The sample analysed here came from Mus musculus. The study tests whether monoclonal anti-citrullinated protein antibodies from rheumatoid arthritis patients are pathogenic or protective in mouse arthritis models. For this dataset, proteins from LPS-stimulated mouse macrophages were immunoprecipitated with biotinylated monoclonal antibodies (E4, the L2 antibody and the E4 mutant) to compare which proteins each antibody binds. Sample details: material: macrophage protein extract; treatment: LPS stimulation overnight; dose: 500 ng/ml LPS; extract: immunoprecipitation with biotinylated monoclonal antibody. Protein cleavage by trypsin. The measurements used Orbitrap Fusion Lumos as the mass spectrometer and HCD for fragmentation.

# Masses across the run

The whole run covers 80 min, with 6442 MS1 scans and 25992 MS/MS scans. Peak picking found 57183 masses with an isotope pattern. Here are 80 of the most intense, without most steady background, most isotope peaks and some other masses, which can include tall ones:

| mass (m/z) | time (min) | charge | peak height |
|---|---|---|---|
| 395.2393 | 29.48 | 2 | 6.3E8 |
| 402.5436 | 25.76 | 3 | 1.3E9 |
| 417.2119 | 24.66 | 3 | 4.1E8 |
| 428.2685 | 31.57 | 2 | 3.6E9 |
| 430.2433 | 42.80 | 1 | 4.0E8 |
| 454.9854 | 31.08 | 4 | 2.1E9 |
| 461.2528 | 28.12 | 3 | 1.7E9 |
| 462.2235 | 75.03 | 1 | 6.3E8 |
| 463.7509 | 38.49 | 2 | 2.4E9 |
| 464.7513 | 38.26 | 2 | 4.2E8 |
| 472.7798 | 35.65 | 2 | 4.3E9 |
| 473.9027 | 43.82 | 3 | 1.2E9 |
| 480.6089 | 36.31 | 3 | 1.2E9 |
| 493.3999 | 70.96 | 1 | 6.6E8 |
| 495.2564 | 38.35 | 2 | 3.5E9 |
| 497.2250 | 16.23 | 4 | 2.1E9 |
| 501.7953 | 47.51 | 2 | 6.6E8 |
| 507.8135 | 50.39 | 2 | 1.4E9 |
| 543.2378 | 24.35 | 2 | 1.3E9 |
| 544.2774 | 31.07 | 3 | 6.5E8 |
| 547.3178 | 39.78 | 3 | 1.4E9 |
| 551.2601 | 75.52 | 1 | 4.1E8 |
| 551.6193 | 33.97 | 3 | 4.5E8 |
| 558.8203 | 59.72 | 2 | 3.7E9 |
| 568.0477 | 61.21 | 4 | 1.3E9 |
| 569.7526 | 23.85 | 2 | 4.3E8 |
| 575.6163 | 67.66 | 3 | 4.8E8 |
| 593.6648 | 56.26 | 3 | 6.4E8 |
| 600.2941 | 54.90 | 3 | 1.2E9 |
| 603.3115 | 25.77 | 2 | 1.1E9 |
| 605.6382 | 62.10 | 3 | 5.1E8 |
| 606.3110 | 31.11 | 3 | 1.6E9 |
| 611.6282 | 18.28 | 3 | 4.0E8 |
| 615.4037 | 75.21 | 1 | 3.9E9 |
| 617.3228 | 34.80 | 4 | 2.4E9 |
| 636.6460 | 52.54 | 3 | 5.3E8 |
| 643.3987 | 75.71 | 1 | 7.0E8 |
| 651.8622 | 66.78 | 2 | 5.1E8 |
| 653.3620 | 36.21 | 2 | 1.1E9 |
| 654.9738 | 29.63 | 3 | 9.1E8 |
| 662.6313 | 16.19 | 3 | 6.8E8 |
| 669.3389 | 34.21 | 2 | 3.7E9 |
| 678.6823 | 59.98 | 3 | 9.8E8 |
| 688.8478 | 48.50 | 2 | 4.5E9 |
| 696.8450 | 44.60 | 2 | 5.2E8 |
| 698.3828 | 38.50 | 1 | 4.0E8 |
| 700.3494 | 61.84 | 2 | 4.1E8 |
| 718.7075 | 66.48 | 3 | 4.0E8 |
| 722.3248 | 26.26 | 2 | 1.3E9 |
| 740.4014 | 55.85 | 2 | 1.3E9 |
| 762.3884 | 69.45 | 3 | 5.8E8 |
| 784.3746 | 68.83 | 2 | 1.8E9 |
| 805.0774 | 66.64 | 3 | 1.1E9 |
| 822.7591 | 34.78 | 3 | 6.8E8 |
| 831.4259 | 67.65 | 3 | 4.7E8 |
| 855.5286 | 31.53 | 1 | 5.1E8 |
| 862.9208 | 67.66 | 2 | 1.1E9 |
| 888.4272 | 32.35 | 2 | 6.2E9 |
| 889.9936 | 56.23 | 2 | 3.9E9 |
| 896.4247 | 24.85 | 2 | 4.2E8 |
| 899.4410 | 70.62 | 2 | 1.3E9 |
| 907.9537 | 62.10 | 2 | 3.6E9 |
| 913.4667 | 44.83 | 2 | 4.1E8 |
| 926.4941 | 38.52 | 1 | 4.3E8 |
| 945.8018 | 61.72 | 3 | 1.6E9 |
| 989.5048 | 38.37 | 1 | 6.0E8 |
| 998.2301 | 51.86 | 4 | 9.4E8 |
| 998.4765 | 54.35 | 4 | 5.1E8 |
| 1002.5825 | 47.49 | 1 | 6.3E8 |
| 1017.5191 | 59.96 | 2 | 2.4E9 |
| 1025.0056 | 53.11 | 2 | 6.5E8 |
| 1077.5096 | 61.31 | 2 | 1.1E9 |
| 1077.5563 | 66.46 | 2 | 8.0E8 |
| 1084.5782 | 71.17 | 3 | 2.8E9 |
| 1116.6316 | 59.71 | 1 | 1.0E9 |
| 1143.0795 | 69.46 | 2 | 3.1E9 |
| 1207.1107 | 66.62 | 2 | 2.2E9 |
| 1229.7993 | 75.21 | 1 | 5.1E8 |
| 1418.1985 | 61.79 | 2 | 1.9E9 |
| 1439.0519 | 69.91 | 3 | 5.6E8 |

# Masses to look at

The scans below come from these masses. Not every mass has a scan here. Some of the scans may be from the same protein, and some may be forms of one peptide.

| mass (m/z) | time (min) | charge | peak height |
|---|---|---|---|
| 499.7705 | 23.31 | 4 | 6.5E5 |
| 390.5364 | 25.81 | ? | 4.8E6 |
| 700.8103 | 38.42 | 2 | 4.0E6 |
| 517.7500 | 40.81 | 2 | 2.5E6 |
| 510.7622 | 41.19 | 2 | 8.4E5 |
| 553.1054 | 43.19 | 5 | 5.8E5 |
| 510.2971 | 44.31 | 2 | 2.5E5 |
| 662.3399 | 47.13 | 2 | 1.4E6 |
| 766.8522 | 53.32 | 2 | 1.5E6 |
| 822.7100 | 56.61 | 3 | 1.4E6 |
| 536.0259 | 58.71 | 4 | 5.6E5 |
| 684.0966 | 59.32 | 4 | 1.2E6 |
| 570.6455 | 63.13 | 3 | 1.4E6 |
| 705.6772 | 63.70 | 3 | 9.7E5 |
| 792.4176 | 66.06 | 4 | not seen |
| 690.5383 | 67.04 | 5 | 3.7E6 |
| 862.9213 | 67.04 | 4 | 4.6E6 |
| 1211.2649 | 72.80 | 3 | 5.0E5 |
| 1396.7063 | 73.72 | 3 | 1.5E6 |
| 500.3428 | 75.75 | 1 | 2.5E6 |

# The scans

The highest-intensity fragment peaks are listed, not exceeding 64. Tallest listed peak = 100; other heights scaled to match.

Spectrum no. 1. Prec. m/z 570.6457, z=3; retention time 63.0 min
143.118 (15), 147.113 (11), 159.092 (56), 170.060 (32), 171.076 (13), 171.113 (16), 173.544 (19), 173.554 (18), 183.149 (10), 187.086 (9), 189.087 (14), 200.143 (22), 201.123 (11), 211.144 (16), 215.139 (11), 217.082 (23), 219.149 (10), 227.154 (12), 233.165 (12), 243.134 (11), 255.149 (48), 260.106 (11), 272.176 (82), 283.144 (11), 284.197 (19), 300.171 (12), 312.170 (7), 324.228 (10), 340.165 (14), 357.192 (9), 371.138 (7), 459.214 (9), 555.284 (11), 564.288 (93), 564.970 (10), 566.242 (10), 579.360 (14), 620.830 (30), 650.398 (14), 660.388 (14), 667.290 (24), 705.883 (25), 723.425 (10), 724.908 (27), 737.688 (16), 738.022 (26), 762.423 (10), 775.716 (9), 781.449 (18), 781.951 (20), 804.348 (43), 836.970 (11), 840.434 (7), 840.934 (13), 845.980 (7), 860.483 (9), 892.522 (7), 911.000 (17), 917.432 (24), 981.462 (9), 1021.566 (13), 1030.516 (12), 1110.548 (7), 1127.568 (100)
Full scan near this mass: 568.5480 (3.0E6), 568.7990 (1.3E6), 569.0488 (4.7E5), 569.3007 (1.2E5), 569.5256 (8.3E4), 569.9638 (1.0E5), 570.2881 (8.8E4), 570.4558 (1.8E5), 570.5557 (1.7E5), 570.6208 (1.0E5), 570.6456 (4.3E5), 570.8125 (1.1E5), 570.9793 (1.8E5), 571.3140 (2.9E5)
Proposed sequence: WLGILPLLHTC(cam)MQK
Confidence in the match: 0.99
Protein: E3 ubiquitin-protein ligase RNF213 (Rnf213, E9Q555)
Annotated peaks:
143.118 15 int. LG-CO
147.113 11 y1
159.092 56 W immonium
170.060 32 ?
171.076 13 ?
171.113 16 int. LG
173.544 19 ?
173.554 18 ?
183.149 10 int. LP-CO
187.086 9 ?
189.087 14 ?
200.143 22 ?
201.123 11 ?
211.144 16 int. LP
215.139 11 ?
217.082 23 ?
219.149 10 ?
227.154 12 ?
233.165 12 ?
243.134 11 ?
255.149 48 ?
260.106 11 int. MQ
272.176 82 a2
283.144 11 ?
284.197 19 int. LGI
300.171 12 b2
312.170 7 ?
324.228 10 int. ILP
340.165 14 ?
357.192 9 b3
371.138 7 ?
459.214 9 ?
555.284 11 y9-H2O++
564.288 93 y9++
564.970 10 precursor-NH3+++
566.242 10 y4
579.360 14 ?
620.830 30 y10++
650.398 14 ?
660.388 14 ?
667.290 24 y5
705.883 25 y12++
723.425 10 ?
724.908 27 ?
737.688 16 ?
738.022 26 ?
762.423 10 y13++
775.716 9 ?
781.449 18 ?
781.951 20 ?
804.348 43 y6
836.970 11 ?
840.434 7 ?
840.934 13 ?
845.980 7 ?
860.483 9 ?
892.522 7 ?
911.000 17 ?
917.432 24 y7
981.462 9 ?
1021.566 13 ?
1030.516 12 y8
1110.548 7 y9-NH3
1127.568 100 y9

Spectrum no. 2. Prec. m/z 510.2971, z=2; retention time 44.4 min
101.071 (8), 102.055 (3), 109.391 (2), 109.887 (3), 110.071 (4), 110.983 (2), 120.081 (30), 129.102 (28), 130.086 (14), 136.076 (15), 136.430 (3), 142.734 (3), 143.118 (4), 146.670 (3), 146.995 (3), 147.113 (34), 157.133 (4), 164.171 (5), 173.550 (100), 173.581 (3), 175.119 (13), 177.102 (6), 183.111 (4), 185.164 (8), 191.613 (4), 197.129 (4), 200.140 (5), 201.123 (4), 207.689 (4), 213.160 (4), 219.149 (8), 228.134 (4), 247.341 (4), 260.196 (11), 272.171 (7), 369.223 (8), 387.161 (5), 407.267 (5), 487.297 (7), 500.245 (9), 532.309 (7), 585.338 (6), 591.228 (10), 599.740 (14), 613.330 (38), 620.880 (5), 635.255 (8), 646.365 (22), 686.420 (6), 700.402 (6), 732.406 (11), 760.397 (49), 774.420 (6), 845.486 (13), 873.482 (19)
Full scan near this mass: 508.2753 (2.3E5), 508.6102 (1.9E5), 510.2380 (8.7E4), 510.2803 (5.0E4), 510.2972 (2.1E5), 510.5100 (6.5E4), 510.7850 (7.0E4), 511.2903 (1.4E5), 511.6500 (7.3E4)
Proposed sequence: RDDLLFLK
Confidence in the match: 0.98
Protein: E3 ubiquitin-protein ligase RNF213 (Rnf213, E9Q555)
Annotated peaks:
101.071 8 ?
102.055 3 ?
109.391 2 ?
109.887 3 ?
110.071 4 ?
110.983 2 ?
120.081 30 F immonium
129.102 28 y1-H2O
130.086 14 y1-NH3
136.076 15 ?
136.430 3 ?
142.734 3 ?
143.118 4 ?
146.670 3 ?
146.995 3 ?
147.113 34 y1
157.133 4 ?
164.171 5 ?
173.550 100 ?
173.581 3 ?
175.119 13 ?
177.102 6 ?
183.111 4 ?
185.164 8 ?
191.613 4 ?
197.129 4 ?
200.140 5 ?
201.123 4 ?
207.689 4 ?
213.160 4 ?
219.149 8 ?
228.134 4 ?
247.341 4 ?
260.196 11 y2
272.171 7 ?
369.223 8 ?
387.161 5 b3
407.267 5 y3
487.297 7 ?
500.245 9 b4
532.309 7 ?
585.338 6 a5
591.228 10 ?
599.740 14 ?
613.330 38 b5
620.880 5 ?
635.255 8 ?
646.365 22 ?
686.420 6 ?
700.402 6 ?
732.406 11 a6
760.397 49 b6
774.420 6 ?
845.486 13 a7
873.482 19 b7

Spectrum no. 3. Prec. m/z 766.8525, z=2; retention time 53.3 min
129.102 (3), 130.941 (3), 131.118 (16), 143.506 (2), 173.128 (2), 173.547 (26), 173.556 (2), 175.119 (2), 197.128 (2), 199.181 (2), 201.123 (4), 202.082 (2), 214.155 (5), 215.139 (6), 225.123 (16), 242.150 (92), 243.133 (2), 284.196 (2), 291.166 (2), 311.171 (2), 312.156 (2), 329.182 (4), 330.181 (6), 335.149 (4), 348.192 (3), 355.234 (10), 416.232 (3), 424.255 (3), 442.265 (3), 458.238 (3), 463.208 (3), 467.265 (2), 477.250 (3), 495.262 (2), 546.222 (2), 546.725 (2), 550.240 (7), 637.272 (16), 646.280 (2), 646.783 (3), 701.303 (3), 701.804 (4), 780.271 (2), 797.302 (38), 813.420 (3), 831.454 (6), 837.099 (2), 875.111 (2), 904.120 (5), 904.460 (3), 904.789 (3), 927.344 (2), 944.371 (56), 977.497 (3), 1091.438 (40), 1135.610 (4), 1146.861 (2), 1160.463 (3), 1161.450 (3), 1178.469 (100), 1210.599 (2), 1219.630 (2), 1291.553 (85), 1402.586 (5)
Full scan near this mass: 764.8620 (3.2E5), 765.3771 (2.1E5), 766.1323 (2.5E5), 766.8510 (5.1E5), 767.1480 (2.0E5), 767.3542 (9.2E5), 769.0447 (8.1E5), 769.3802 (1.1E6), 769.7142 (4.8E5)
Proposed sequence: LQISFFC(cam)SSQC(cam)R
Confidence in the match: 0.99
Protein: E3 ubiquitin-protein ligase RNF213 (Rnf213, E9Q555)
Annotated peaks:
129.102 3 ?
130.941 3 ?
131.118 16 ?
143.506 2 ?
173.128 2 int. IS-CO
173.547 26 ?
173.556 2 ?
175.119 2 y1
197.128 2 ?
199.181 2 ?
201.123 4 int. IS
202.082 2 ?
214.155 5 a2
215.139 6 ?
225.123 16 b2-NH3
242.150 92 b2
243.133 2 ?
284.196 2 ?
291.166 2 ?
311.171 2 int. QIS-H2O
312.156 2 ?
329.182 4 int. QIS
330.181 6 int. ISF-H2O
335.149 4 y2
348.192 3 int. ISF
355.234 10 b3
416.232 3 ?
424.255 3 b4-H2O
442.265 3 b4
458.238 3 ?
463.208 3 y3
467.265 2 ?
477.250 3 ?
495.262 2 int. ISFF
546.222 2 y8++
546.725 2 y8++ iso1
550.240 7 y4
637.272 16 y5
646.280 2 y10++
646.783 3 y10++ iso1
701.303 3 y11-H2O++
701.804 4 y11-NH3++
780.271 2 y6-NH3
797.302 38 y6
813.420 3 ?
831.454 6 ?
837.099 2 ?
875.111 2 ?
904.120 5 ?
904.460 3 ?
904.789 3 ?
927.344 2 y7-NH3
944.371 56 y7
977.497 3 ?
1091.438 40 y8
1135.610 4 ?
1146.861 2 ?
1160.463 3 y9-H2O
1161.450 3 y9-NH3
1178.469 100 y9
1210.599 2 ?
1219.630 2 ?
1291.553 85 y10
1402.586 5 y11-NH3

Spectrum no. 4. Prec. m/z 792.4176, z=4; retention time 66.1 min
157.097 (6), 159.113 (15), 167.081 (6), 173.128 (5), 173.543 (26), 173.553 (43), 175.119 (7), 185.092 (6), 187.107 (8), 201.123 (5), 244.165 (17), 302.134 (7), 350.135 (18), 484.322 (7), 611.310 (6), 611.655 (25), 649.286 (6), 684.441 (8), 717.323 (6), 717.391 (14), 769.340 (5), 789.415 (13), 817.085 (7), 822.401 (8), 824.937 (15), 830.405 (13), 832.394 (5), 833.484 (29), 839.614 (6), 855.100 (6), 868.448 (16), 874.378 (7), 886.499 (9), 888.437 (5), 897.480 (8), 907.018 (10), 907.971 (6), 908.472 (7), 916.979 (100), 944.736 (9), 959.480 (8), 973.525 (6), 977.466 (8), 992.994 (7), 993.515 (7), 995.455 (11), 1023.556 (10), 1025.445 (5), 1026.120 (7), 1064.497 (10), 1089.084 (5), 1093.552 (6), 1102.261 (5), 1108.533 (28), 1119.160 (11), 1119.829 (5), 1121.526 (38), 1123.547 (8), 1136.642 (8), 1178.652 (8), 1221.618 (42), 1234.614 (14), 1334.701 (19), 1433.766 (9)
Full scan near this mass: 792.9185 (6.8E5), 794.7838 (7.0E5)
Proposed sequence: KDLDSLC(cam)YLLIPSAGSPEALHSDLSPVLR
Confidence in the match: 0.99
Protein: E3 ubiquitin-protein ligase RNF213 (Rnf213, E9Q555)
Annotated peaks:
157.097 6 int. PS-CO
159.113 15 ?
167.081 6 int. PS-H2O
173.128 5 int. SL-CO
173.543 26 ?
173.553 43 ?
175.119 7 y1
185.092 6 int. PS
187.107 8 ?
201.123 5 int. SL
244.165 17 ?
302.134 7 ?
350.135 18 ?
484.322 7 y4
611.310 6 b10++
611.655 25 y18+++
649.286 6 ?
684.441 8 y6
717.323 6 ?
717.391 14 y13++
769.340 5 ?
789.415 13 y15++
817.085 7 ?
822.401 8 ?
824.937 15 y16++
830.405 13 ?
832.394 5 b7
833.484 29 ?
839.614 6 ?
855.100 6 ?
868.448 16 y17++
874.378 7 ?
886.499 9 y8
888.437 5 ?
897.480 8 ?
907.018 10 ?
907.971 6 y18-H2O++
908.472 7 y18-NH3++
916.979 100 y18++
944.736 9 ?
959.480 8 ?
973.525 6 y19++
977.466 8 ?
992.994 7 ?
993.515 7 ?
995.455 11 b8
1023.556 10 y9
1025.445 5 ?
1026.120 7 ?
1064.497 10 ?
1089.084 5 ?
1093.552 6 ?
1102.261 5 ?
1108.533 28 b9
1119.160 11 ?
1119.829 5 ?
1121.526 38 ?
1123.547 8 ?
1136.642 8 y10
1178.652 8 ?
1221.618 42 b10
1234.614 14 ?
1334.701 19 b11
1433.766 9 y13

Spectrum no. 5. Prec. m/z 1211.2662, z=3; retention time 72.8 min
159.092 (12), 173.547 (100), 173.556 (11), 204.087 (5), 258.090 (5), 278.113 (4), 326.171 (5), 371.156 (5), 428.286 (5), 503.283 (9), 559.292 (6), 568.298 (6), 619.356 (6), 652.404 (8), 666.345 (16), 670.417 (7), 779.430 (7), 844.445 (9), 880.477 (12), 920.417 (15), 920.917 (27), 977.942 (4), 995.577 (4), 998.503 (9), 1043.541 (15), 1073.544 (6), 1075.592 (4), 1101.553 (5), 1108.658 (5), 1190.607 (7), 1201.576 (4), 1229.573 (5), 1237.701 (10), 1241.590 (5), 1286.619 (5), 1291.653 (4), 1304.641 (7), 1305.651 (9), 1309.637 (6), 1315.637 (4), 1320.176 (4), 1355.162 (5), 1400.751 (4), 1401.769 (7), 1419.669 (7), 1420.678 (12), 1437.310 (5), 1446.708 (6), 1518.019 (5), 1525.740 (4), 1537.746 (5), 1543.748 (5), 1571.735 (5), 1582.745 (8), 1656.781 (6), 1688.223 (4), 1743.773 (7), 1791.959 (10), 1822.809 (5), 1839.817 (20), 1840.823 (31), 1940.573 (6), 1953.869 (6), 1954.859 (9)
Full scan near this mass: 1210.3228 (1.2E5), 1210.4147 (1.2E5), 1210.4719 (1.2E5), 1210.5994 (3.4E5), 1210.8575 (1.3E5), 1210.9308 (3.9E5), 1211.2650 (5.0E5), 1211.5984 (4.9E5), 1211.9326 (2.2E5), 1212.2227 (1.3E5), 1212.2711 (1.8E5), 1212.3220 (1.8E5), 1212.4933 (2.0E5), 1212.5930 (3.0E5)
Proposed sequence: ELKVSLPEVLEYLYNPC(cam)YDNFYTLYENLK as its M+2 isotope
Confidence in the match: 0.98
Protein: E3 ubiquitin-protein ligase RNF213 (Rnf213, E9Q555)
Annotated peaks:
159.092 12 ?
173.547 100 ?
173.556 11 ?
204.087 5 ?
258.090 5 ?
278.113 4 ?
326.171 5 int. PEV
371.156 5 ?
428.286 5 int. LKVS
503.283 9 y4
559.292 6 ?
568.298 6 int. PEVLE
619.356 6 b11++
652.404 8 b6-H2O
666.345 16 y5
670.417 7 b6
779.430 7 y6
844.445 9 ?
880.477 12 y7
920.417 15 y14++
920.917 27 y14++ iso1
977.942 4 ?
995.577 4 b9
998.503 9 ?
1043.541 15 y8
1073.544 6 ?
1075.592 4 ?
1101.553 5 ?
1108.658 5 b10
1190.607 7 y9
1201.576 4 ?
1229.573 5 ?
1237.701 10 b11
1241.590 5 ?
1286.619 5 ?
1291.653 4 ?
1304.641 7 y10
1305.651 9 y10 iso1
1309.637 6 ?
1315.637 4 ?
1320.176 4 ?
1355.162 5 ?
1400.751 4 b12
1401.769 7 ?
1419.669 7 y11
1420.678 12 y11 iso1
1437.310 5 ?
1446.708 6 ?
1518.019 5 ?
1525.740 4 ?
1537.746 5 ?
1543.748 5 ?
1571.735 5 y25-H2O++
1582.745 8 y12
1656.781 6 ?
1688.223 4 ?
1743.773 7 ?
1791.959 10 ?
1822.809 5 y14-NH3
1839.817 20 y14
1840.823 31 y14 iso1
1940.573 6 ?
1953.869 6 y15
1954.859 9 y15 iso1

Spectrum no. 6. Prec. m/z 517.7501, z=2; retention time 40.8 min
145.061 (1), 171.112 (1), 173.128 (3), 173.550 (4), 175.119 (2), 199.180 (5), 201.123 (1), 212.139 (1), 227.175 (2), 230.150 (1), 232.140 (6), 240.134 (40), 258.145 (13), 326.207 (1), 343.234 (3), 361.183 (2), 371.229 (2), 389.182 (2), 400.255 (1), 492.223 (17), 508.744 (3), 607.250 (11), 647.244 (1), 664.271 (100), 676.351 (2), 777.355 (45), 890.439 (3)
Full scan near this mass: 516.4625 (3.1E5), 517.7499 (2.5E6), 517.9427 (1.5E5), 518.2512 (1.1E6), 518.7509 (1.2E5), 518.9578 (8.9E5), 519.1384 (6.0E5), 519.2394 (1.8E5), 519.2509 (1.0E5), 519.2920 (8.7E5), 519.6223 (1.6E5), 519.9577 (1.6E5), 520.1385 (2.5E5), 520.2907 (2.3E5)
Proposed sequence: GSLLGDMEGR
Confidence in the match: 0.99
Protein: E3 ubiquitin-protein ligase RNF213 (Rnf213, E9Q555)
Annotated peaks:
145.061 1 b2
171.112 1 int. LG
173.128 3 int. SL-CO
173.550 4 ?
175.119 2 y1
199.180 5 int. LL-CO
201.123 1 int. SL
212.139 1 ?
227.175 2 int. LL
230.150 1 a3
232.140 6 y2
240.134 40 b3-H2O
258.145 13 b3
326.207 1 ?
343.234 3 a4
361.183 2 y3
371.229 2 b4
389.182 2 y7++
400.255 1 ?
492.223 17 y4
508.744 3 precursor-H2O++
607.250 11 y5
647.244 1 y6-NH3
664.271 100 y6
676.351 2 ?
777.355 45 y7
890.439 3 y8

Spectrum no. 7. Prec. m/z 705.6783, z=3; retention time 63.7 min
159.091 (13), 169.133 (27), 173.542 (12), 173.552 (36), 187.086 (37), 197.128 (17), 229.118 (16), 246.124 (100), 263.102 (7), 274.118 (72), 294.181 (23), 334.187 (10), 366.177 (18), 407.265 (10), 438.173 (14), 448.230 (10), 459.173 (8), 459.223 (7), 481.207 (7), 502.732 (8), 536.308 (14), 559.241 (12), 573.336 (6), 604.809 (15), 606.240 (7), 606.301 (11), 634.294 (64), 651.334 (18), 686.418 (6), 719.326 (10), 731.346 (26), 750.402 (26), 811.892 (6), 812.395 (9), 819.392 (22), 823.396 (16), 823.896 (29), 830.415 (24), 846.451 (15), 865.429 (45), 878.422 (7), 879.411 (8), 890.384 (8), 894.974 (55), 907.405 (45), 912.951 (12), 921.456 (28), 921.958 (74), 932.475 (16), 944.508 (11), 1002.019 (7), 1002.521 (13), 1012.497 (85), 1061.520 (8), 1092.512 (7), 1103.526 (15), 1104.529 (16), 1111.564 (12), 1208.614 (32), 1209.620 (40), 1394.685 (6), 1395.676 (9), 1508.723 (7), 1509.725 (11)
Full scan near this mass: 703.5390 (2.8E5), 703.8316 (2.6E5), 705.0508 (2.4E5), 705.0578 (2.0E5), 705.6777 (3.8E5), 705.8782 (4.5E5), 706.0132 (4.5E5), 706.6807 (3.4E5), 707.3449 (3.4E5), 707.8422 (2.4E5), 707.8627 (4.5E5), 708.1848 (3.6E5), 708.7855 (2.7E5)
Proposed sequence: SWPVHNGEPVFDVDEIFK
Confidence in the match: 0.99
Protein: E3 ubiquitin-protein ligase RNF213 (Rnf213, E9Q555)
Annotated peaks:
159.091 13 W immonium
169.133 27 int. PV-CO
173.542 12 ?
173.552 36 ?
187.086 37 ?
197.128 17 int. PV
229.118 16 ?
246.124 100 a2
263.102 7 int. FD
274.118 72 b2
294.181 23 y2
334.187 10 int. PVH
366.177 18 ?
407.265 10 y3
438.173 14 int. HNGE
448.230 10 int. PVHN
459.173 8 int. DVDE
459.223 7 int. PVFD
481.207 7 ?
502.732 8 b9++
536.308 14 y4
559.241 12 ?
573.336 6 ?
604.809 15 y10++
606.240 7 ?
606.301 11 ?
634.294 64 int. PVHNGE
651.334 18 y5
686.418 6 ?
719.326 10 ?
731.346 26 ?
750.402 26 y6
811.892 6 ?
812.395 9 ?
819.392 22 ?
823.396 16 y14++
823.896 29 y14++ iso1
830.415 24 ?
846.451 15 ?
865.429 45 y7
878.422 7 ?
879.411 8 a8
890.384 8 b8-NH3
894.974 55 ?
907.405 45 b8
912.951 12 y16-NH3++
921.456 28 y16++
921.958 74 ?
932.475 16 ?
944.508 11 ?
1002.019 7 ?
1002.521 13 ?
1012.497 85 y8
1061.520 8 ?
1092.512 7 ?
1103.526 15 b10
1104.529 16 b10 iso1
1111.564 12 y9
1208.614 32 y10
1209.620 40 y10 iso1
1394.685 6 y12
1395.676 9 ?
1508.723 7 y13
1509.725 11 y13 iso1

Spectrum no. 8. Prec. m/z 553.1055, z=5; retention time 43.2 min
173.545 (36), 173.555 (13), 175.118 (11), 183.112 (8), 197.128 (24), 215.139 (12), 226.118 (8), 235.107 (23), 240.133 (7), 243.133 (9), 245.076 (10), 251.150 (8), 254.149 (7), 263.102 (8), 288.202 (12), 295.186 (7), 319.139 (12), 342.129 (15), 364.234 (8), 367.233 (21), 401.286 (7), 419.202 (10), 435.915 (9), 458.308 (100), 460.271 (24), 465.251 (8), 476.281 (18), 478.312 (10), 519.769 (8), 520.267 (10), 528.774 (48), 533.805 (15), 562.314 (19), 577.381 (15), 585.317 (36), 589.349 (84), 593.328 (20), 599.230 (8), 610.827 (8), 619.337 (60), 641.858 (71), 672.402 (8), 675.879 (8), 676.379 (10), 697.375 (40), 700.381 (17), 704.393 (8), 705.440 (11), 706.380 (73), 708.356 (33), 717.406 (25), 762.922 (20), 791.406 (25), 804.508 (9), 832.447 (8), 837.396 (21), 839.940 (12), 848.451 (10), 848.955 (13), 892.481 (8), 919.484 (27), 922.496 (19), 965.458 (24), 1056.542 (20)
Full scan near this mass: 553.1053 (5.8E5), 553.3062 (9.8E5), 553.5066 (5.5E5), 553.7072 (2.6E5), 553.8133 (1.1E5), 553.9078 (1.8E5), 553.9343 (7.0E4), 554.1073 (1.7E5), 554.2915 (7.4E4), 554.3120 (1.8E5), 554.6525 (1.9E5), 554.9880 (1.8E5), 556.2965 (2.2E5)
Proposed sequence: VKHLVQVDFGNIEIIHSQDLSNKK
Confidence in the match: 0.99
Protein: E3 ubiquitin-protein ligase RNF213 (Rnf213, E9Q555)
Annotated peaks:
173.545 36 ?
173.555 13 ?
175.118 11 ?
183.112 8 ?
197.128 24 y5+++
215.139 12 int. IE-CO
226.118 8 ?
235.107 23 int. DF-CO
240.133 7 ?
243.133 9 int. IE
245.076 10 ?
251.150 8 int. HL
254.149 7 ?
263.102 8 int. DF
288.202 12 ?
295.186 7 y5++
319.139 12 int. FGN
342.129 15 ?
364.234 8 int. IIH
367.233 21 ?
401.286 7 ?
419.202 10 ?
435.915 9 ?
458.308 100 ?
460.271 24 b8++
465.251 8 ?
476.281 18 y4
478.312 10 b4
519.769 8 y9-H2O++
520.267 10 y9-NH3++
528.774 48 y9++
533.805 15 b9++
562.314 19 b10++
577.381 15 b5
585.317 36 y10++
589.349 84 ?
593.328 20 ?
599.230 8 ?
610.827 8 b11-NH3++
619.337 60 b11++
641.858 71 y11++
672.402 8 ?
675.879 8 b12++
676.379 10 b12++ iso1
697.375 40 y12-H2O++
700.381 17 ?
704.393 8 y6
705.440 11 b6
706.380 73 y12++
708.356 33 ?
717.406 25 ?
762.922 20 y13++
791.406 25 ?
804.508 9 b7
832.447 8 y7
837.396 21 ?
839.940 12 y15-NH3++
848.451 10 y15++
848.955 13 y15++ iso1
892.481 8 ?
919.484 27 y8
922.496 19 ?
965.458 24 ?
1056.542 20 y9

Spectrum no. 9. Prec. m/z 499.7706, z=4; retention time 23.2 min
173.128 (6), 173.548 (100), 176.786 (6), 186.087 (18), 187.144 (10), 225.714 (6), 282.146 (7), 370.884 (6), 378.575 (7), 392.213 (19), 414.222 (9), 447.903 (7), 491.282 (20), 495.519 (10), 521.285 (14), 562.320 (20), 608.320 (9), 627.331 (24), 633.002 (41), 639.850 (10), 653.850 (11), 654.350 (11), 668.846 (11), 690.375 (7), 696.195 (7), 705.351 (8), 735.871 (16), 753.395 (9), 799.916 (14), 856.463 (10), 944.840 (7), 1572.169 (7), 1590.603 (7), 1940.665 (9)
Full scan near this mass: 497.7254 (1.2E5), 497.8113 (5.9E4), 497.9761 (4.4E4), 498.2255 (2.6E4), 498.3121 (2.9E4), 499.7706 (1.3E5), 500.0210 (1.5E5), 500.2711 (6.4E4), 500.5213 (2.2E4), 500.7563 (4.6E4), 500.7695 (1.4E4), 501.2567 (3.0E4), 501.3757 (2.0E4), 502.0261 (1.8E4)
Proposed sequence: VGQIKEYHTLHQAVSSAK
Confidence in the match: 0.99
Protein: E3 ubiquitin-protein ligase RNF213 (Rnf213, E9Q555)
Annotated peaks:
173.128 6 ?
173.548 100 ?
176.786 6 ?
186.087 18 int. GQ
187.144 10 ?
225.714 6 ?
282.146 7 ?
370.884 6 ?
378.575 7 ?
392.213 19 y4
414.222 9 y8++
447.903 7 y12+++
491.282 20 y5
495.519 10 precursor-NH3++++
521.285 14 y10++
562.320 20 y6
608.320 9 ?
627.331 24 ?
633.002 41 y17+++
639.850 10 ?
653.850 11 b11++
654.350 11 b11++ iso1
668.846 11 ?
690.375 7 y7
696.195 7 ?
705.351 8 ?
735.871 16 y13++
753.395 9 b13++
799.916 14 y14++
856.463 10 y15++
944.840 7 ?
1572.169 7 ?
1590.603 7 ?
1940.665 9 ?

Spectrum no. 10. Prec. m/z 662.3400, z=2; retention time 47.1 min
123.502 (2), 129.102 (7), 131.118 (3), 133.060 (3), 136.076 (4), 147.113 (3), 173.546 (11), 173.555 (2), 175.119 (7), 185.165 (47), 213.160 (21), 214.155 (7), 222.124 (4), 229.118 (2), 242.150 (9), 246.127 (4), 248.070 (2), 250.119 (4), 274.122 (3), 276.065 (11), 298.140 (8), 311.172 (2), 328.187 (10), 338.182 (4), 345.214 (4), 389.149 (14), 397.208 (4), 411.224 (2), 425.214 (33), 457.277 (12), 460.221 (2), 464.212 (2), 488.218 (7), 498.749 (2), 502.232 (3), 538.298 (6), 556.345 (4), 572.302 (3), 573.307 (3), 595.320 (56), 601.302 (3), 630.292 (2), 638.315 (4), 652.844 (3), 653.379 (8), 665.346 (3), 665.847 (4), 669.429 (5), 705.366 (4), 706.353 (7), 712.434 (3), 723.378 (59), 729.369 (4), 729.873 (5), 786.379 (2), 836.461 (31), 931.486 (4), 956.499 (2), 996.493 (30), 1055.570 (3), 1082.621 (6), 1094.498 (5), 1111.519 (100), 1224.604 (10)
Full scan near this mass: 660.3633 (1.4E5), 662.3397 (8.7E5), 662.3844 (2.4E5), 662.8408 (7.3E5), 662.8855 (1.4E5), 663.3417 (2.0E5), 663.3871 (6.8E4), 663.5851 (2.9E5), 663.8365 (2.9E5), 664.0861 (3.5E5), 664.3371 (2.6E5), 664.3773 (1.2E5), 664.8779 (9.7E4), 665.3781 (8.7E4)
Proposed sequence: VLDC(cam)LQGISYR
Confidence in the match: 0.99
Protein: E3 ubiquitin-protein ligase RNF213 (Rnf213, E9Q555)
Annotated peaks:
123.502 2 ?
129.102 7 ?
131.118 3 ?
133.060 3 ?
136.076 4 Y immonium
147.113 3 ?
173.546 11 ?
173.555 2 ?
175.119 7 y1
185.165 47 a2
213.160 21 b2
214.155 7 int. LQ-CO
222.124 4 ?
229.118 2 int. LD
242.150 9 int. LQ
246.127 4 int. C(cam)L-CO
248.070 2 int. DC(cam)-CO
250.119 4 ?
274.122 3 int. C(cam)L
276.065 11 int. DC(cam)
298.140 8 ?
311.172 2 ?
328.187 10 b3
338.182 4 y2
345.214 4 ?
389.149 14 int. LDC(cam)
397.208 4 ?
411.224 2 ?
425.214 33 y3
457.277 12 ?
460.221 2 a4
464.212 2 ?
488.218 7 b4
498.749 2 y8++
502.232 3 int. LDC(cam)L
538.298 6 y4
556.345 4 ?
572.302 3 ?
573.307 3 a5
595.320 56 y5
601.302 3 b5
630.292 2 ?
638.315 4 ?
652.844 3 ?
653.379 8 ?
665.346 3 ?
665.847 4 ?
669.429 5 ?
705.366 4 y6-H2O
706.353 7 y6-NH3
712.434 3 ?
723.378 59 y6
729.369 4 ?
729.873 5 ?
786.379 2 b7
836.461 31 y7
931.486 4 ?
956.499 2 ?
996.493 30 y8
1055.570 3 ?
1082.621 6 ?
1094.498 5 y9-NH3
1111.519 100 y9
1224.604 10 y10

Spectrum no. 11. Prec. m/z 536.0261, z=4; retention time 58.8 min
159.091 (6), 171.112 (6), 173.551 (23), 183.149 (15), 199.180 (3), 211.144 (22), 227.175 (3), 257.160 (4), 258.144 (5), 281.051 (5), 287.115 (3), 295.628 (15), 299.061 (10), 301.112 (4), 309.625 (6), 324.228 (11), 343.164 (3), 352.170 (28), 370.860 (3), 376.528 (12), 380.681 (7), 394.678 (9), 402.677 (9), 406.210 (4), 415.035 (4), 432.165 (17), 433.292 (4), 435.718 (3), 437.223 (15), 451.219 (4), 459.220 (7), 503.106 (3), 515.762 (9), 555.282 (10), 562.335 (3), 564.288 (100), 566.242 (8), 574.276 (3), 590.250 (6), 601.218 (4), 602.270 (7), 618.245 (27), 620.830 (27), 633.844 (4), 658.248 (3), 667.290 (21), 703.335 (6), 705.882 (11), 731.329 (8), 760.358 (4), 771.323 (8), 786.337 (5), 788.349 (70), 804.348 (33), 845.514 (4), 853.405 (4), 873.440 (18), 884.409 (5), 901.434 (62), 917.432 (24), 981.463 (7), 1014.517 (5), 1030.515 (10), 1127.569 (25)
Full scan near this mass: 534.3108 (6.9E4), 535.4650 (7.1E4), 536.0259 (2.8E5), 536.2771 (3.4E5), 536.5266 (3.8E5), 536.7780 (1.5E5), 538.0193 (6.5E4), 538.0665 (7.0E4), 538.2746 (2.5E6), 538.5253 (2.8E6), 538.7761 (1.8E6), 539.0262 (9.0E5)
Relative to scan 1, the neutral mass is about 431.16 Da heavier. Shared peaks include that scan's y5, y6, y7, y8, y9, y9++, y10++ and y12++. Shifted by that mass: scan 1's b2 to 731.33 (b5 here), b3 to 788.35 (b6 here).
Proposed sequence: C(cam)DRWLGILPLLHTC(cam)MQK
Confidence in the match: 0.99
Protein: E3 ubiquitin-protein ligase RNF213 (Rnf213, E9Q555)
Annotated peaks:
159.091 6 W immonium
171.112 6 int. LG
173.551 23 ?
183.149 15 int. LP-CO
199.180 3 int. IL-CO
211.144 22 int. LP
227.175 3 int. IL
257.160 4 y2-H2O
258.144 5 y2-NH3
281.051 5 ?
287.115 3 ?
295.628 15 ?
299.061 10 ?
301.112 4 b4-NH3++
309.625 6 b4++
324.228 11 int. ILP
343.164 3 ?
352.170 28 ?
370.860 3 ?
376.528 12 y9+++
380.681 7 ?
394.678 9 b6++
402.677 9 y6++
406.210 4 y3
415.035 4 ?
432.165 17 b3
433.292 4 ?
435.718 3 ?
437.223 15 ?
451.219 4 b7++
459.220 7 y7++
503.106 3 ?
515.762 9 y8++
555.282 10 y9-H2O++
562.335 3 int. PLLHT
564.288 100 y9++
566.242 8 y4
574.276 3 ?
590.250 6 a4
601.218 4 b4-NH3
602.270 7 ?
618.245 27 b4
620.830 27 y10++
633.844 4 ?
658.248 3 ?
667.290 21 y5
703.335 6 a5
705.882 11 y12++
731.329 8 b5
760.358 4 a6
771.323 8 b6-NH3
786.337 5 y6-H2O
788.349 70 b6
804.348 33 y6
845.514 4 ?
853.405 4 ?
873.440 18 a7
884.409 5 b7-NH3
901.434 62 b7
917.432 24 y7
981.463 7 ?
1014.517 5 b8
1030.515 10 y8
1127.569 25 y9

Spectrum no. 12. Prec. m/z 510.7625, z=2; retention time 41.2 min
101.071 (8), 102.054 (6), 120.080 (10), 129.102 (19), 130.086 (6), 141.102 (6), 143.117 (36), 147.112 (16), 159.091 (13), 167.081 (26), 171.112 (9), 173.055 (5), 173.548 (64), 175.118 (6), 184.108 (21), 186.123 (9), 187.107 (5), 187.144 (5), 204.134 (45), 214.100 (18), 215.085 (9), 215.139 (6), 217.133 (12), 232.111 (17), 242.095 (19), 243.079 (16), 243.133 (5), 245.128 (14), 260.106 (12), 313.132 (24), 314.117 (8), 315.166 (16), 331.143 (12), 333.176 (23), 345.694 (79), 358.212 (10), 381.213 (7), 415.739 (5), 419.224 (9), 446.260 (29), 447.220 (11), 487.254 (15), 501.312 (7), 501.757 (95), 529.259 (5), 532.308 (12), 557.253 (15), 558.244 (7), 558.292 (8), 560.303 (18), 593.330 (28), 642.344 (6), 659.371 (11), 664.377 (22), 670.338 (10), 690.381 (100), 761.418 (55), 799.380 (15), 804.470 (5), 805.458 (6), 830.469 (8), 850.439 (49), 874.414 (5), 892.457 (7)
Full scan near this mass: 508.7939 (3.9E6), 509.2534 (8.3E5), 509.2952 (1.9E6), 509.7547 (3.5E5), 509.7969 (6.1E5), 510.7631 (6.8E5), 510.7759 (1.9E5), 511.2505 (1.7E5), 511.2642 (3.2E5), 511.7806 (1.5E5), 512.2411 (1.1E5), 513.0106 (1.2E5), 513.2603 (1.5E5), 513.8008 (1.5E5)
Proposed sequence: QMAPFLEGK
Confidence in the match: 0.99
Protein: E3 ubiquitin-protein ligase RNF213 (Rnf213, E9Q555)
Annotated peaks:
101.071 8 a1
102.054 6 E immonium
120.080 10 F immonium
129.102 19 y1-H2O
130.086 6 y1-NH3
141.102 6 ?
143.117 36 ?
147.112 16 y1
159.091 13 ?
167.081 26 ?
171.112 9 ?
173.055 5 ?
173.548 64 ?
175.118 6 ?
184.108 21 ?
186.123 9 y2-H2O
187.107 5 y2-NH3
187.144 5 ?
204.134 45 y2
214.100 18 ?
215.085 9 ?
215.139 6 int. LE-CO
217.133 12 int. PF-CO
232.111 17 a2
242.095 19 b2-H2O
243.079 16 b2-NH3
243.133 5 int. LE
245.128 14 int. PF
260.106 12 b2
313.132 24 b3-H2O
314.117 8 b3-NH3
315.166 16 y3-H2O
331.143 12 b3
333.176 23 y3
345.694 79 y6++
358.212 10 int. PFL
381.213 7 y7++
415.739 5 ?
419.224 9 ?
446.260 29 y4
447.220 11 int. FLEG
487.254 15 int. PFLE
501.312 7 ?
501.757 95 precursor-H2O++
529.259 5 ?
532.308 12 ?
557.253 15 b5-H2O
558.244 7 ?
558.292 8 ?
560.303 18 ?
593.330 28 y5
642.344 6 ?
659.371 11 ?
664.377 22 ?
670.338 10 b6-H2O
690.381 100 y6
761.418 55 y7
799.380 15 b7-H2O
804.470 5 ?
805.458 6 ?
830.469 8 ?
850.439 49 ?
874.414 5 b8
892.457 7 y8

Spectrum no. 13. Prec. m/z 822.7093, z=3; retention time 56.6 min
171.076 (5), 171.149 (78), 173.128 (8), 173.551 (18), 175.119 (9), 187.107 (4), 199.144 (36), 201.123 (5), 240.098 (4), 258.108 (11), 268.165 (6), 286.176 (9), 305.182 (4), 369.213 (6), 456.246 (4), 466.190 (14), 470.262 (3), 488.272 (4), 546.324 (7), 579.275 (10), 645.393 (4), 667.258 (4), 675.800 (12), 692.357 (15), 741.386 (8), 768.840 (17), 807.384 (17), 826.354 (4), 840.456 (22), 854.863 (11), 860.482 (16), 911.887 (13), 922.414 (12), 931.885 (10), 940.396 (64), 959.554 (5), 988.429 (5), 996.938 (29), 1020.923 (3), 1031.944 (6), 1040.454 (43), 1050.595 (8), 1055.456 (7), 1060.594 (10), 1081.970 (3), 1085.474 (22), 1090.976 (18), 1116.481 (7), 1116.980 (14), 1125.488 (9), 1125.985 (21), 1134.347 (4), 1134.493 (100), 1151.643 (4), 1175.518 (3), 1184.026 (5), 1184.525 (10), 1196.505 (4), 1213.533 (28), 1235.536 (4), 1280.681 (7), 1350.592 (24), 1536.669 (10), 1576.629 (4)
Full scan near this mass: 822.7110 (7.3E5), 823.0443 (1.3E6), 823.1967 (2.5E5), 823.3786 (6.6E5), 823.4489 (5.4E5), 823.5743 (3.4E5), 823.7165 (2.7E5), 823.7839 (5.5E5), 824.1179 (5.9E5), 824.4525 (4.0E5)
Proposed sequence: VVSTSLGNGDWHQYDDIIC(cam)MR
Confidence in the match: 0.99
Protein: E3 ubiquitin-protein ligase RNF213 (Rnf213, E9Q555)
Annotated peaks:
171.076 5 ?
171.149 78 a2
173.128 8 int. SL-CO
173.551 18 ?
175.119 9 y1
187.107 4 int. VS
199.144 36 b2
201.123 5 int. SL
240.098 4 ?
258.108 11 ?
268.165 6 b3-H2O
286.176 9 b3
305.182 4 ?
369.213 6 b4-H2O
456.246 4 b5-H2O
466.190 14 y3
470.262 3 ?
488.272 4 ?
546.324 7 ?
579.275 10 y4
645.393 4 ?
667.258 4 ?
675.800 12 y10++
692.357 15 y5
741.386 8 ?
768.840 17 y11++
807.384 17 y6
826.354 4 y12++
840.456 22 ?
854.863 11 y13++
860.482 16 ?
911.887 13 y14++
922.414 12 y7
931.885 10 y15-NH3++
940.396 64 y15++
959.554 5 ?
988.429 5 y16-NH3++
996.938 29 y16++
1020.923 3 ?
1031.944 6 y17-NH3++
1040.454 43 y17++
1050.595 8 ?
1055.456 7 ?
1060.594 10 ?
1081.970 3 y18-H2O++
1085.474 22 y8
1090.976 18 y18++
1116.481 7 ?
1116.980 14 ?
1125.488 9 y19-H2O++
1125.985 21 y19-NH3++
1134.347 4 ?
1134.493 100 y19++
1151.643 4 ?
1175.518 3 y20-NH3++
1184.026 5 y20++
1184.525 10 y20++ iso1
1196.505 4 y9-NH3
1213.533 28 y9
1235.536 4 ?
1280.681 7 ?
1350.592 24 y10
1536.669 10 y11
1576.629 4 ?

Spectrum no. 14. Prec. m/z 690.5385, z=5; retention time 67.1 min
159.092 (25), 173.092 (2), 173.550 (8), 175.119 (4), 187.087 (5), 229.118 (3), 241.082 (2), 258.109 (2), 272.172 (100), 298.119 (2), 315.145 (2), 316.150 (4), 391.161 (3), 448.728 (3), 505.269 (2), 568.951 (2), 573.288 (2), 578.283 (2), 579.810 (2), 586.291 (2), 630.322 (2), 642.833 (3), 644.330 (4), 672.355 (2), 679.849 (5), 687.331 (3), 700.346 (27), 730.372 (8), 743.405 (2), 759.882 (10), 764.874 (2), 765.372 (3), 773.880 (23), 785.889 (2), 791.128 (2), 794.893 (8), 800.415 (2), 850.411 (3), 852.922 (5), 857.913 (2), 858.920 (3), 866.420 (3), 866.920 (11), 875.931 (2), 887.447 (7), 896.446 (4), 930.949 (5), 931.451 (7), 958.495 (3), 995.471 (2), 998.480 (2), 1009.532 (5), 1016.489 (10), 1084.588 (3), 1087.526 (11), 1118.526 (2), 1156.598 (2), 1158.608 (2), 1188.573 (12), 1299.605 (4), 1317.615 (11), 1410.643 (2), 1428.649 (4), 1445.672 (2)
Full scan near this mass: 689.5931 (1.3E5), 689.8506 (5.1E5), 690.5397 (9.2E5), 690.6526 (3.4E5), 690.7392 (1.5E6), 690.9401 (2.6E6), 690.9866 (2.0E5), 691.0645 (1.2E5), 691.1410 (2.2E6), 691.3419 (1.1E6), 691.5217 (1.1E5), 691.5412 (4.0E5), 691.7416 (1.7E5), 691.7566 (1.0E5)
Proposed sequence: LDSLKDSHIFQDFWQETAESLNTLDKDPR
Confidence in the match: 0.99
Protein: E3 ubiquitin-protein ligase RNF213 (Rnf213, E9Q555)
Annotated peaks:
159.092 25 W immonium
173.092 2 int. TA
173.550 8 ?
175.119 4 y1
187.087 5 ?
229.118 3 b2
241.082 2 ?
258.109 2 int. QE
272.172 100 y2
298.119 2 ?
315.145 2 int. WQ
316.150 4 b3
391.161 3 int. FQD
448.728 3 b8++
505.269 2 b9++
568.951 2 ?
573.288 2 ?
578.283 2 b14+++
579.810 2 y10++
586.291 2 ?
630.322 2 y5
642.833 3 b11++
644.330 4 y11++
672.355 2 b6
679.849 5 y12++
687.331 3 ?
700.346 27 b12++
730.372 8 y13++
743.405 2 y6
759.882 10 ?
764.874 2 b13-H2O++
765.372 3 b13-NH3++
773.880 23 b13++
785.889 2 y14-H2O++
791.128 2 ?
794.893 8 y14++
800.415 2 ?
850.411 3 y15-NH3++
852.922 5 ?
857.913 2 b14-H2O++
858.920 3 y15++
866.420 3 ?
866.920 11 b14++
875.931 2 ?
887.447 7 ?
896.446 4 b8
930.949 5 b15++
931.451 7 b15++ iso1
958.495 3 y8
995.471 2 b16++
998.480 2 ?
1009.532 5 b9
1016.489 10 y17-H2O++
1084.588 3 ?
1087.526 11 ?
1118.526 2 ?
1156.598 2 b10
1158.608 2 y10
1188.573 12 ?
1299.605 4 ?
1317.615 11 ?
1410.643 2 ?
1428.649 4 ?
1445.672 2 ?

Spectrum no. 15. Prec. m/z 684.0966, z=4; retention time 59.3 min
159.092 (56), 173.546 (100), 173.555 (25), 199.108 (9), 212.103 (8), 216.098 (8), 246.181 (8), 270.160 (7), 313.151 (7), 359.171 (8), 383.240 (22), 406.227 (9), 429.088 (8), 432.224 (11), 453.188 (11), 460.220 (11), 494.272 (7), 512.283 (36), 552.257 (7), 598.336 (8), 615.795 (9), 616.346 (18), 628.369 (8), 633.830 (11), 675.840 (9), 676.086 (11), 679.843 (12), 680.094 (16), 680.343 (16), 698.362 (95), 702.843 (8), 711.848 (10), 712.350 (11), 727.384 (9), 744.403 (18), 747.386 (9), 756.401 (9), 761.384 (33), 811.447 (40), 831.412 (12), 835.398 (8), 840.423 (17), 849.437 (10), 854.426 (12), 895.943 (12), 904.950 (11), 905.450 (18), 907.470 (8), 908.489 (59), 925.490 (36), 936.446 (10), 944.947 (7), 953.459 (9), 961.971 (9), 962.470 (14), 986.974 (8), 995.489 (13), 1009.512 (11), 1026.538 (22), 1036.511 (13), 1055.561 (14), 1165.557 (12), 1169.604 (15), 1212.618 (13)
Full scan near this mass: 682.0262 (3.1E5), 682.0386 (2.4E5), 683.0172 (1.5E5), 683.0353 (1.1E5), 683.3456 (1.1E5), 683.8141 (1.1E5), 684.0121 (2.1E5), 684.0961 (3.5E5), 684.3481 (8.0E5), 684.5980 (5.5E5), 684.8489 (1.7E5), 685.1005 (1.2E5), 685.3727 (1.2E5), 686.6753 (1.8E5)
Proposed sequence: KWTSLQYEEKEVWTNLWEHVK
Confidence in the match: 0.99
Protein: E3 ubiquitin-protein ligase RNF213 (Rnf213, E9Q555)
Annotated peaks:
159.092 56 W immonium
173.546 100 ?
173.555 25 ?
199.108 9 ?
212.103 8 ?
216.098 8 int. TN
246.181 8 y2
270.160 7 ?
313.151 7 ?
359.171 8 ?
383.240 22 y3
406.227 9 y6++
429.088 8 ?
432.224 11 ?
453.188 11 int. WEH
460.220 11 ?
494.272 7 y4-H2O
512.283 36 y4
552.257 7 int. WEHV
598.336 8 b5-H2O
615.795 9 ?
616.346 18 b5
628.369 8 ?
633.830 11 ?
675.840 9 ?
676.086 11 ?
679.843 12 precursor-NH3++++
680.094 16 precursor-NH3++++ iso1
680.343 16 precursor-NH3++++ iso2
698.362 95 y5
702.843 8 b11-H2O++
711.848 10 b11++
712.350 11 y11-NH3++
727.384 9 b6-NH3
744.403 18 b6
747.386 9 ?
756.401 9 ?
761.384 33 b12++
811.447 40 y6
831.412 12 ?
835.398 8 ?
840.423 17 y13-H2O++
849.437 10 y13++
854.426 12 b13++
895.943 12 b14-H2O++
904.950 11 b14++
905.450 18 y14-NH3++
907.470 8 b7
908.489 59 ?
925.490 36 y7
936.446 10 ?
944.947 7 ?
953.459 9 b15-NH3++
961.971 9 b15++
962.470 14 b15++ iso1
986.974 8 y15-NH3++
995.489 13 y15++
1009.512 11 y8-NH3
1026.538 22 y8
1036.511 13 b8
1055.561 14 ?
1165.557 12 b9
1169.604 15 ?
1212.618 13 y9

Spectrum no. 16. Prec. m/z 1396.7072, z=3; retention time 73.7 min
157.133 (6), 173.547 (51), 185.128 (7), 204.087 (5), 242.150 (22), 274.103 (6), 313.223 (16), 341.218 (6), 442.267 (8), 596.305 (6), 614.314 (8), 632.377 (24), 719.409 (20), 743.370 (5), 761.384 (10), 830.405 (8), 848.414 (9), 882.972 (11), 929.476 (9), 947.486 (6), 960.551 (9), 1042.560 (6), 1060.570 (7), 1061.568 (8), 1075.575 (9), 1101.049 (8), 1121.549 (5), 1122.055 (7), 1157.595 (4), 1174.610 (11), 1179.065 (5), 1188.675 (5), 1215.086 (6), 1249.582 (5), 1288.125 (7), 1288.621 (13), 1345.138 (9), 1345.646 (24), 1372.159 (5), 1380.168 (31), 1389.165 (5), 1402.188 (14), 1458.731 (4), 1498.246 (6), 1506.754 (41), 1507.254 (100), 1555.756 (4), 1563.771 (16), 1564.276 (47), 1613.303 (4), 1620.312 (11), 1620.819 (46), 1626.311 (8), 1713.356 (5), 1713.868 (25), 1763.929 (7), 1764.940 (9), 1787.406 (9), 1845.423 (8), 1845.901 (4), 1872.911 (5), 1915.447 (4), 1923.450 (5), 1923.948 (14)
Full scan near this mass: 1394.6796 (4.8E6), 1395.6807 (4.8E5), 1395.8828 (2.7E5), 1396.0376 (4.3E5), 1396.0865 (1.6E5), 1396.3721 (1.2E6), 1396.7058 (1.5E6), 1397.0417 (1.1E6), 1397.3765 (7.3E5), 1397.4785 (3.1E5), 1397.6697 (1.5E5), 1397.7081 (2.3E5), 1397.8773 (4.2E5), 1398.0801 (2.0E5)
Proposed sequence: ALGVTGDFSVLNPLLNFADSFEDFGNEKLDQISPQFIK as its M+2 isotope
Confidence in the match: 0.95
Protein: E3 ubiquitin-protein ligase RNF213 (Rnf213, E9Q555)
Annotated peaks:
157.133 6 a2
173.547 51 ?
185.128 7 b2
204.087 5 ?
242.150 22 b3
274.103 6 int. TGD
313.223 16 a4
341.218 6 b4
442.267 8 b5
596.305 6 b7-H2O
614.314 8 b7
632.377 24 y5
719.409 20 y6
743.370 5 b8-H2O
761.384 10 b8
830.405 8 b9-H2O
848.414 9 b9
882.972 11 ?
929.476 9 b10-H2O
947.486 6 b10
960.551 9 y8
1042.560 6 b11-H2O
1060.570 7 b11
1061.568 8 b11 iso1
1075.575 9 y9
1101.049 8 ?
1121.549 5 y19++
1122.055 7 y19++ iso1
1157.595 4 b12-NH3
1174.610 11 b12
1179.065 5 y20++
1188.675 5 y10
1215.086 6 ?
1249.582 5 ?
1288.125 7 y22++
1288.621 13 y22++ iso1
1345.138 9 y23++
1345.646 24 y23++ iso1
1372.159 5 ?
1380.168 31 ?
1389.165 5 ?
1402.188 14 ?
1458.731 4 ?
1498.246 6 y26-NH3++
1506.754 41 y26++
1507.254 100 y26++ iso1
1555.756 4 ?
1563.771 16 y27++
1564.276 47 y27++ iso1
1613.303 4 ?
1620.312 11 y28++
1620.819 46 y28++ iso1
1626.311 8 ?
1713.356 5 y30++
1713.868 25 y30++ iso1
1763.929 7 y15
1764.940 9 y15 iso1
1787.406 9 ?
1845.423 8 ?
1845.901 4 ?
1872.911 5 y33++
1915.447 4 ?
1923.450 5 y34++
1923.948 14 y34++ iso1

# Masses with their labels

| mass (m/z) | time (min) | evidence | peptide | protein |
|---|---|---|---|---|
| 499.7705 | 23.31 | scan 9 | VGQIKEYHTLHQAVSSAK | Rnf213 |
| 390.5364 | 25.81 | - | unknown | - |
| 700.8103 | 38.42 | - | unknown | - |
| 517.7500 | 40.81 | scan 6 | GSLLGDMEGR | Rnf213 |
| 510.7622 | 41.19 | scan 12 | QMAPFLEGK | Rnf213 |
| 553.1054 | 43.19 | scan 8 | VKHLVQVDFGNIEIIHSQDLSNKK | Rnf213 |
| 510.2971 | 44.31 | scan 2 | RDDLLFLK | Rnf213 |
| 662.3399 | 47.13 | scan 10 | VLDC(cam)LQGISYR | Rnf213 |
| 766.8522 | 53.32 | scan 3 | LQISFFC(cam)SSQC(cam)R | Rnf213 |
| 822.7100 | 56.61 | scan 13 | VVSTSLGNGDWHQYDDIIC(cam)MR | Rnf213 |
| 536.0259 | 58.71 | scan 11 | C(cam)DRWLGILPLLHTC(cam)MQK | Rnf213 |
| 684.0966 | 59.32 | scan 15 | KWTSLQYEEKEVWTNLWEHVK | Rnf213 |
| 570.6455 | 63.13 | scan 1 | WLGILPLLHTC(cam)MQK | Rnf213 |
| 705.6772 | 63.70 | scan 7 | SWPVHNGEPVFDVDEIFK | Rnf213 |
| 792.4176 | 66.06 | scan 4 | KDLDSLC(cam)YLLIPSAGSPEALHSDLSPVLR | Rnf213 |
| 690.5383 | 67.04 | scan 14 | LDSLKDSHIFQDFWQETAESLNTLDKDPR | Rnf213 |
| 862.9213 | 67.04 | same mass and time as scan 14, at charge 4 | LDSLKDSHIFQDFWQETAESLNTLDKDPR | Rnf213 |
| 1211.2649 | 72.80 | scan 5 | ELKVSLPEVLEYLYNPC(cam)YDNFYTLYENLK as its M+2 isotope | Rnf213 |
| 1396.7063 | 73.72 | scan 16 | ALGVTGDFSVLNPLLNFADSFEDFGNEKLDQISPQFIK as its M+2 isotope | Rnf213 |
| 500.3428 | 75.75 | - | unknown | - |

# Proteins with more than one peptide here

- Scans 1, 2, 3, 4, 5, 6, 7, 8, 9, 10, 11, 12, 13, 14, 15 and 16: 16 peptides of E3 ubiquitin-protein ligase RNF213 (Rnf213, E9Q555). These scans cover residues 454-474, 547-567, 569-577, 612-640, 661-677, 761-771, 928-937, 945-956, 1009-1026, 1121-1128, 1144-1167, 1200-1257, 1303-1320 and 1328-1365 of its 5148 residues.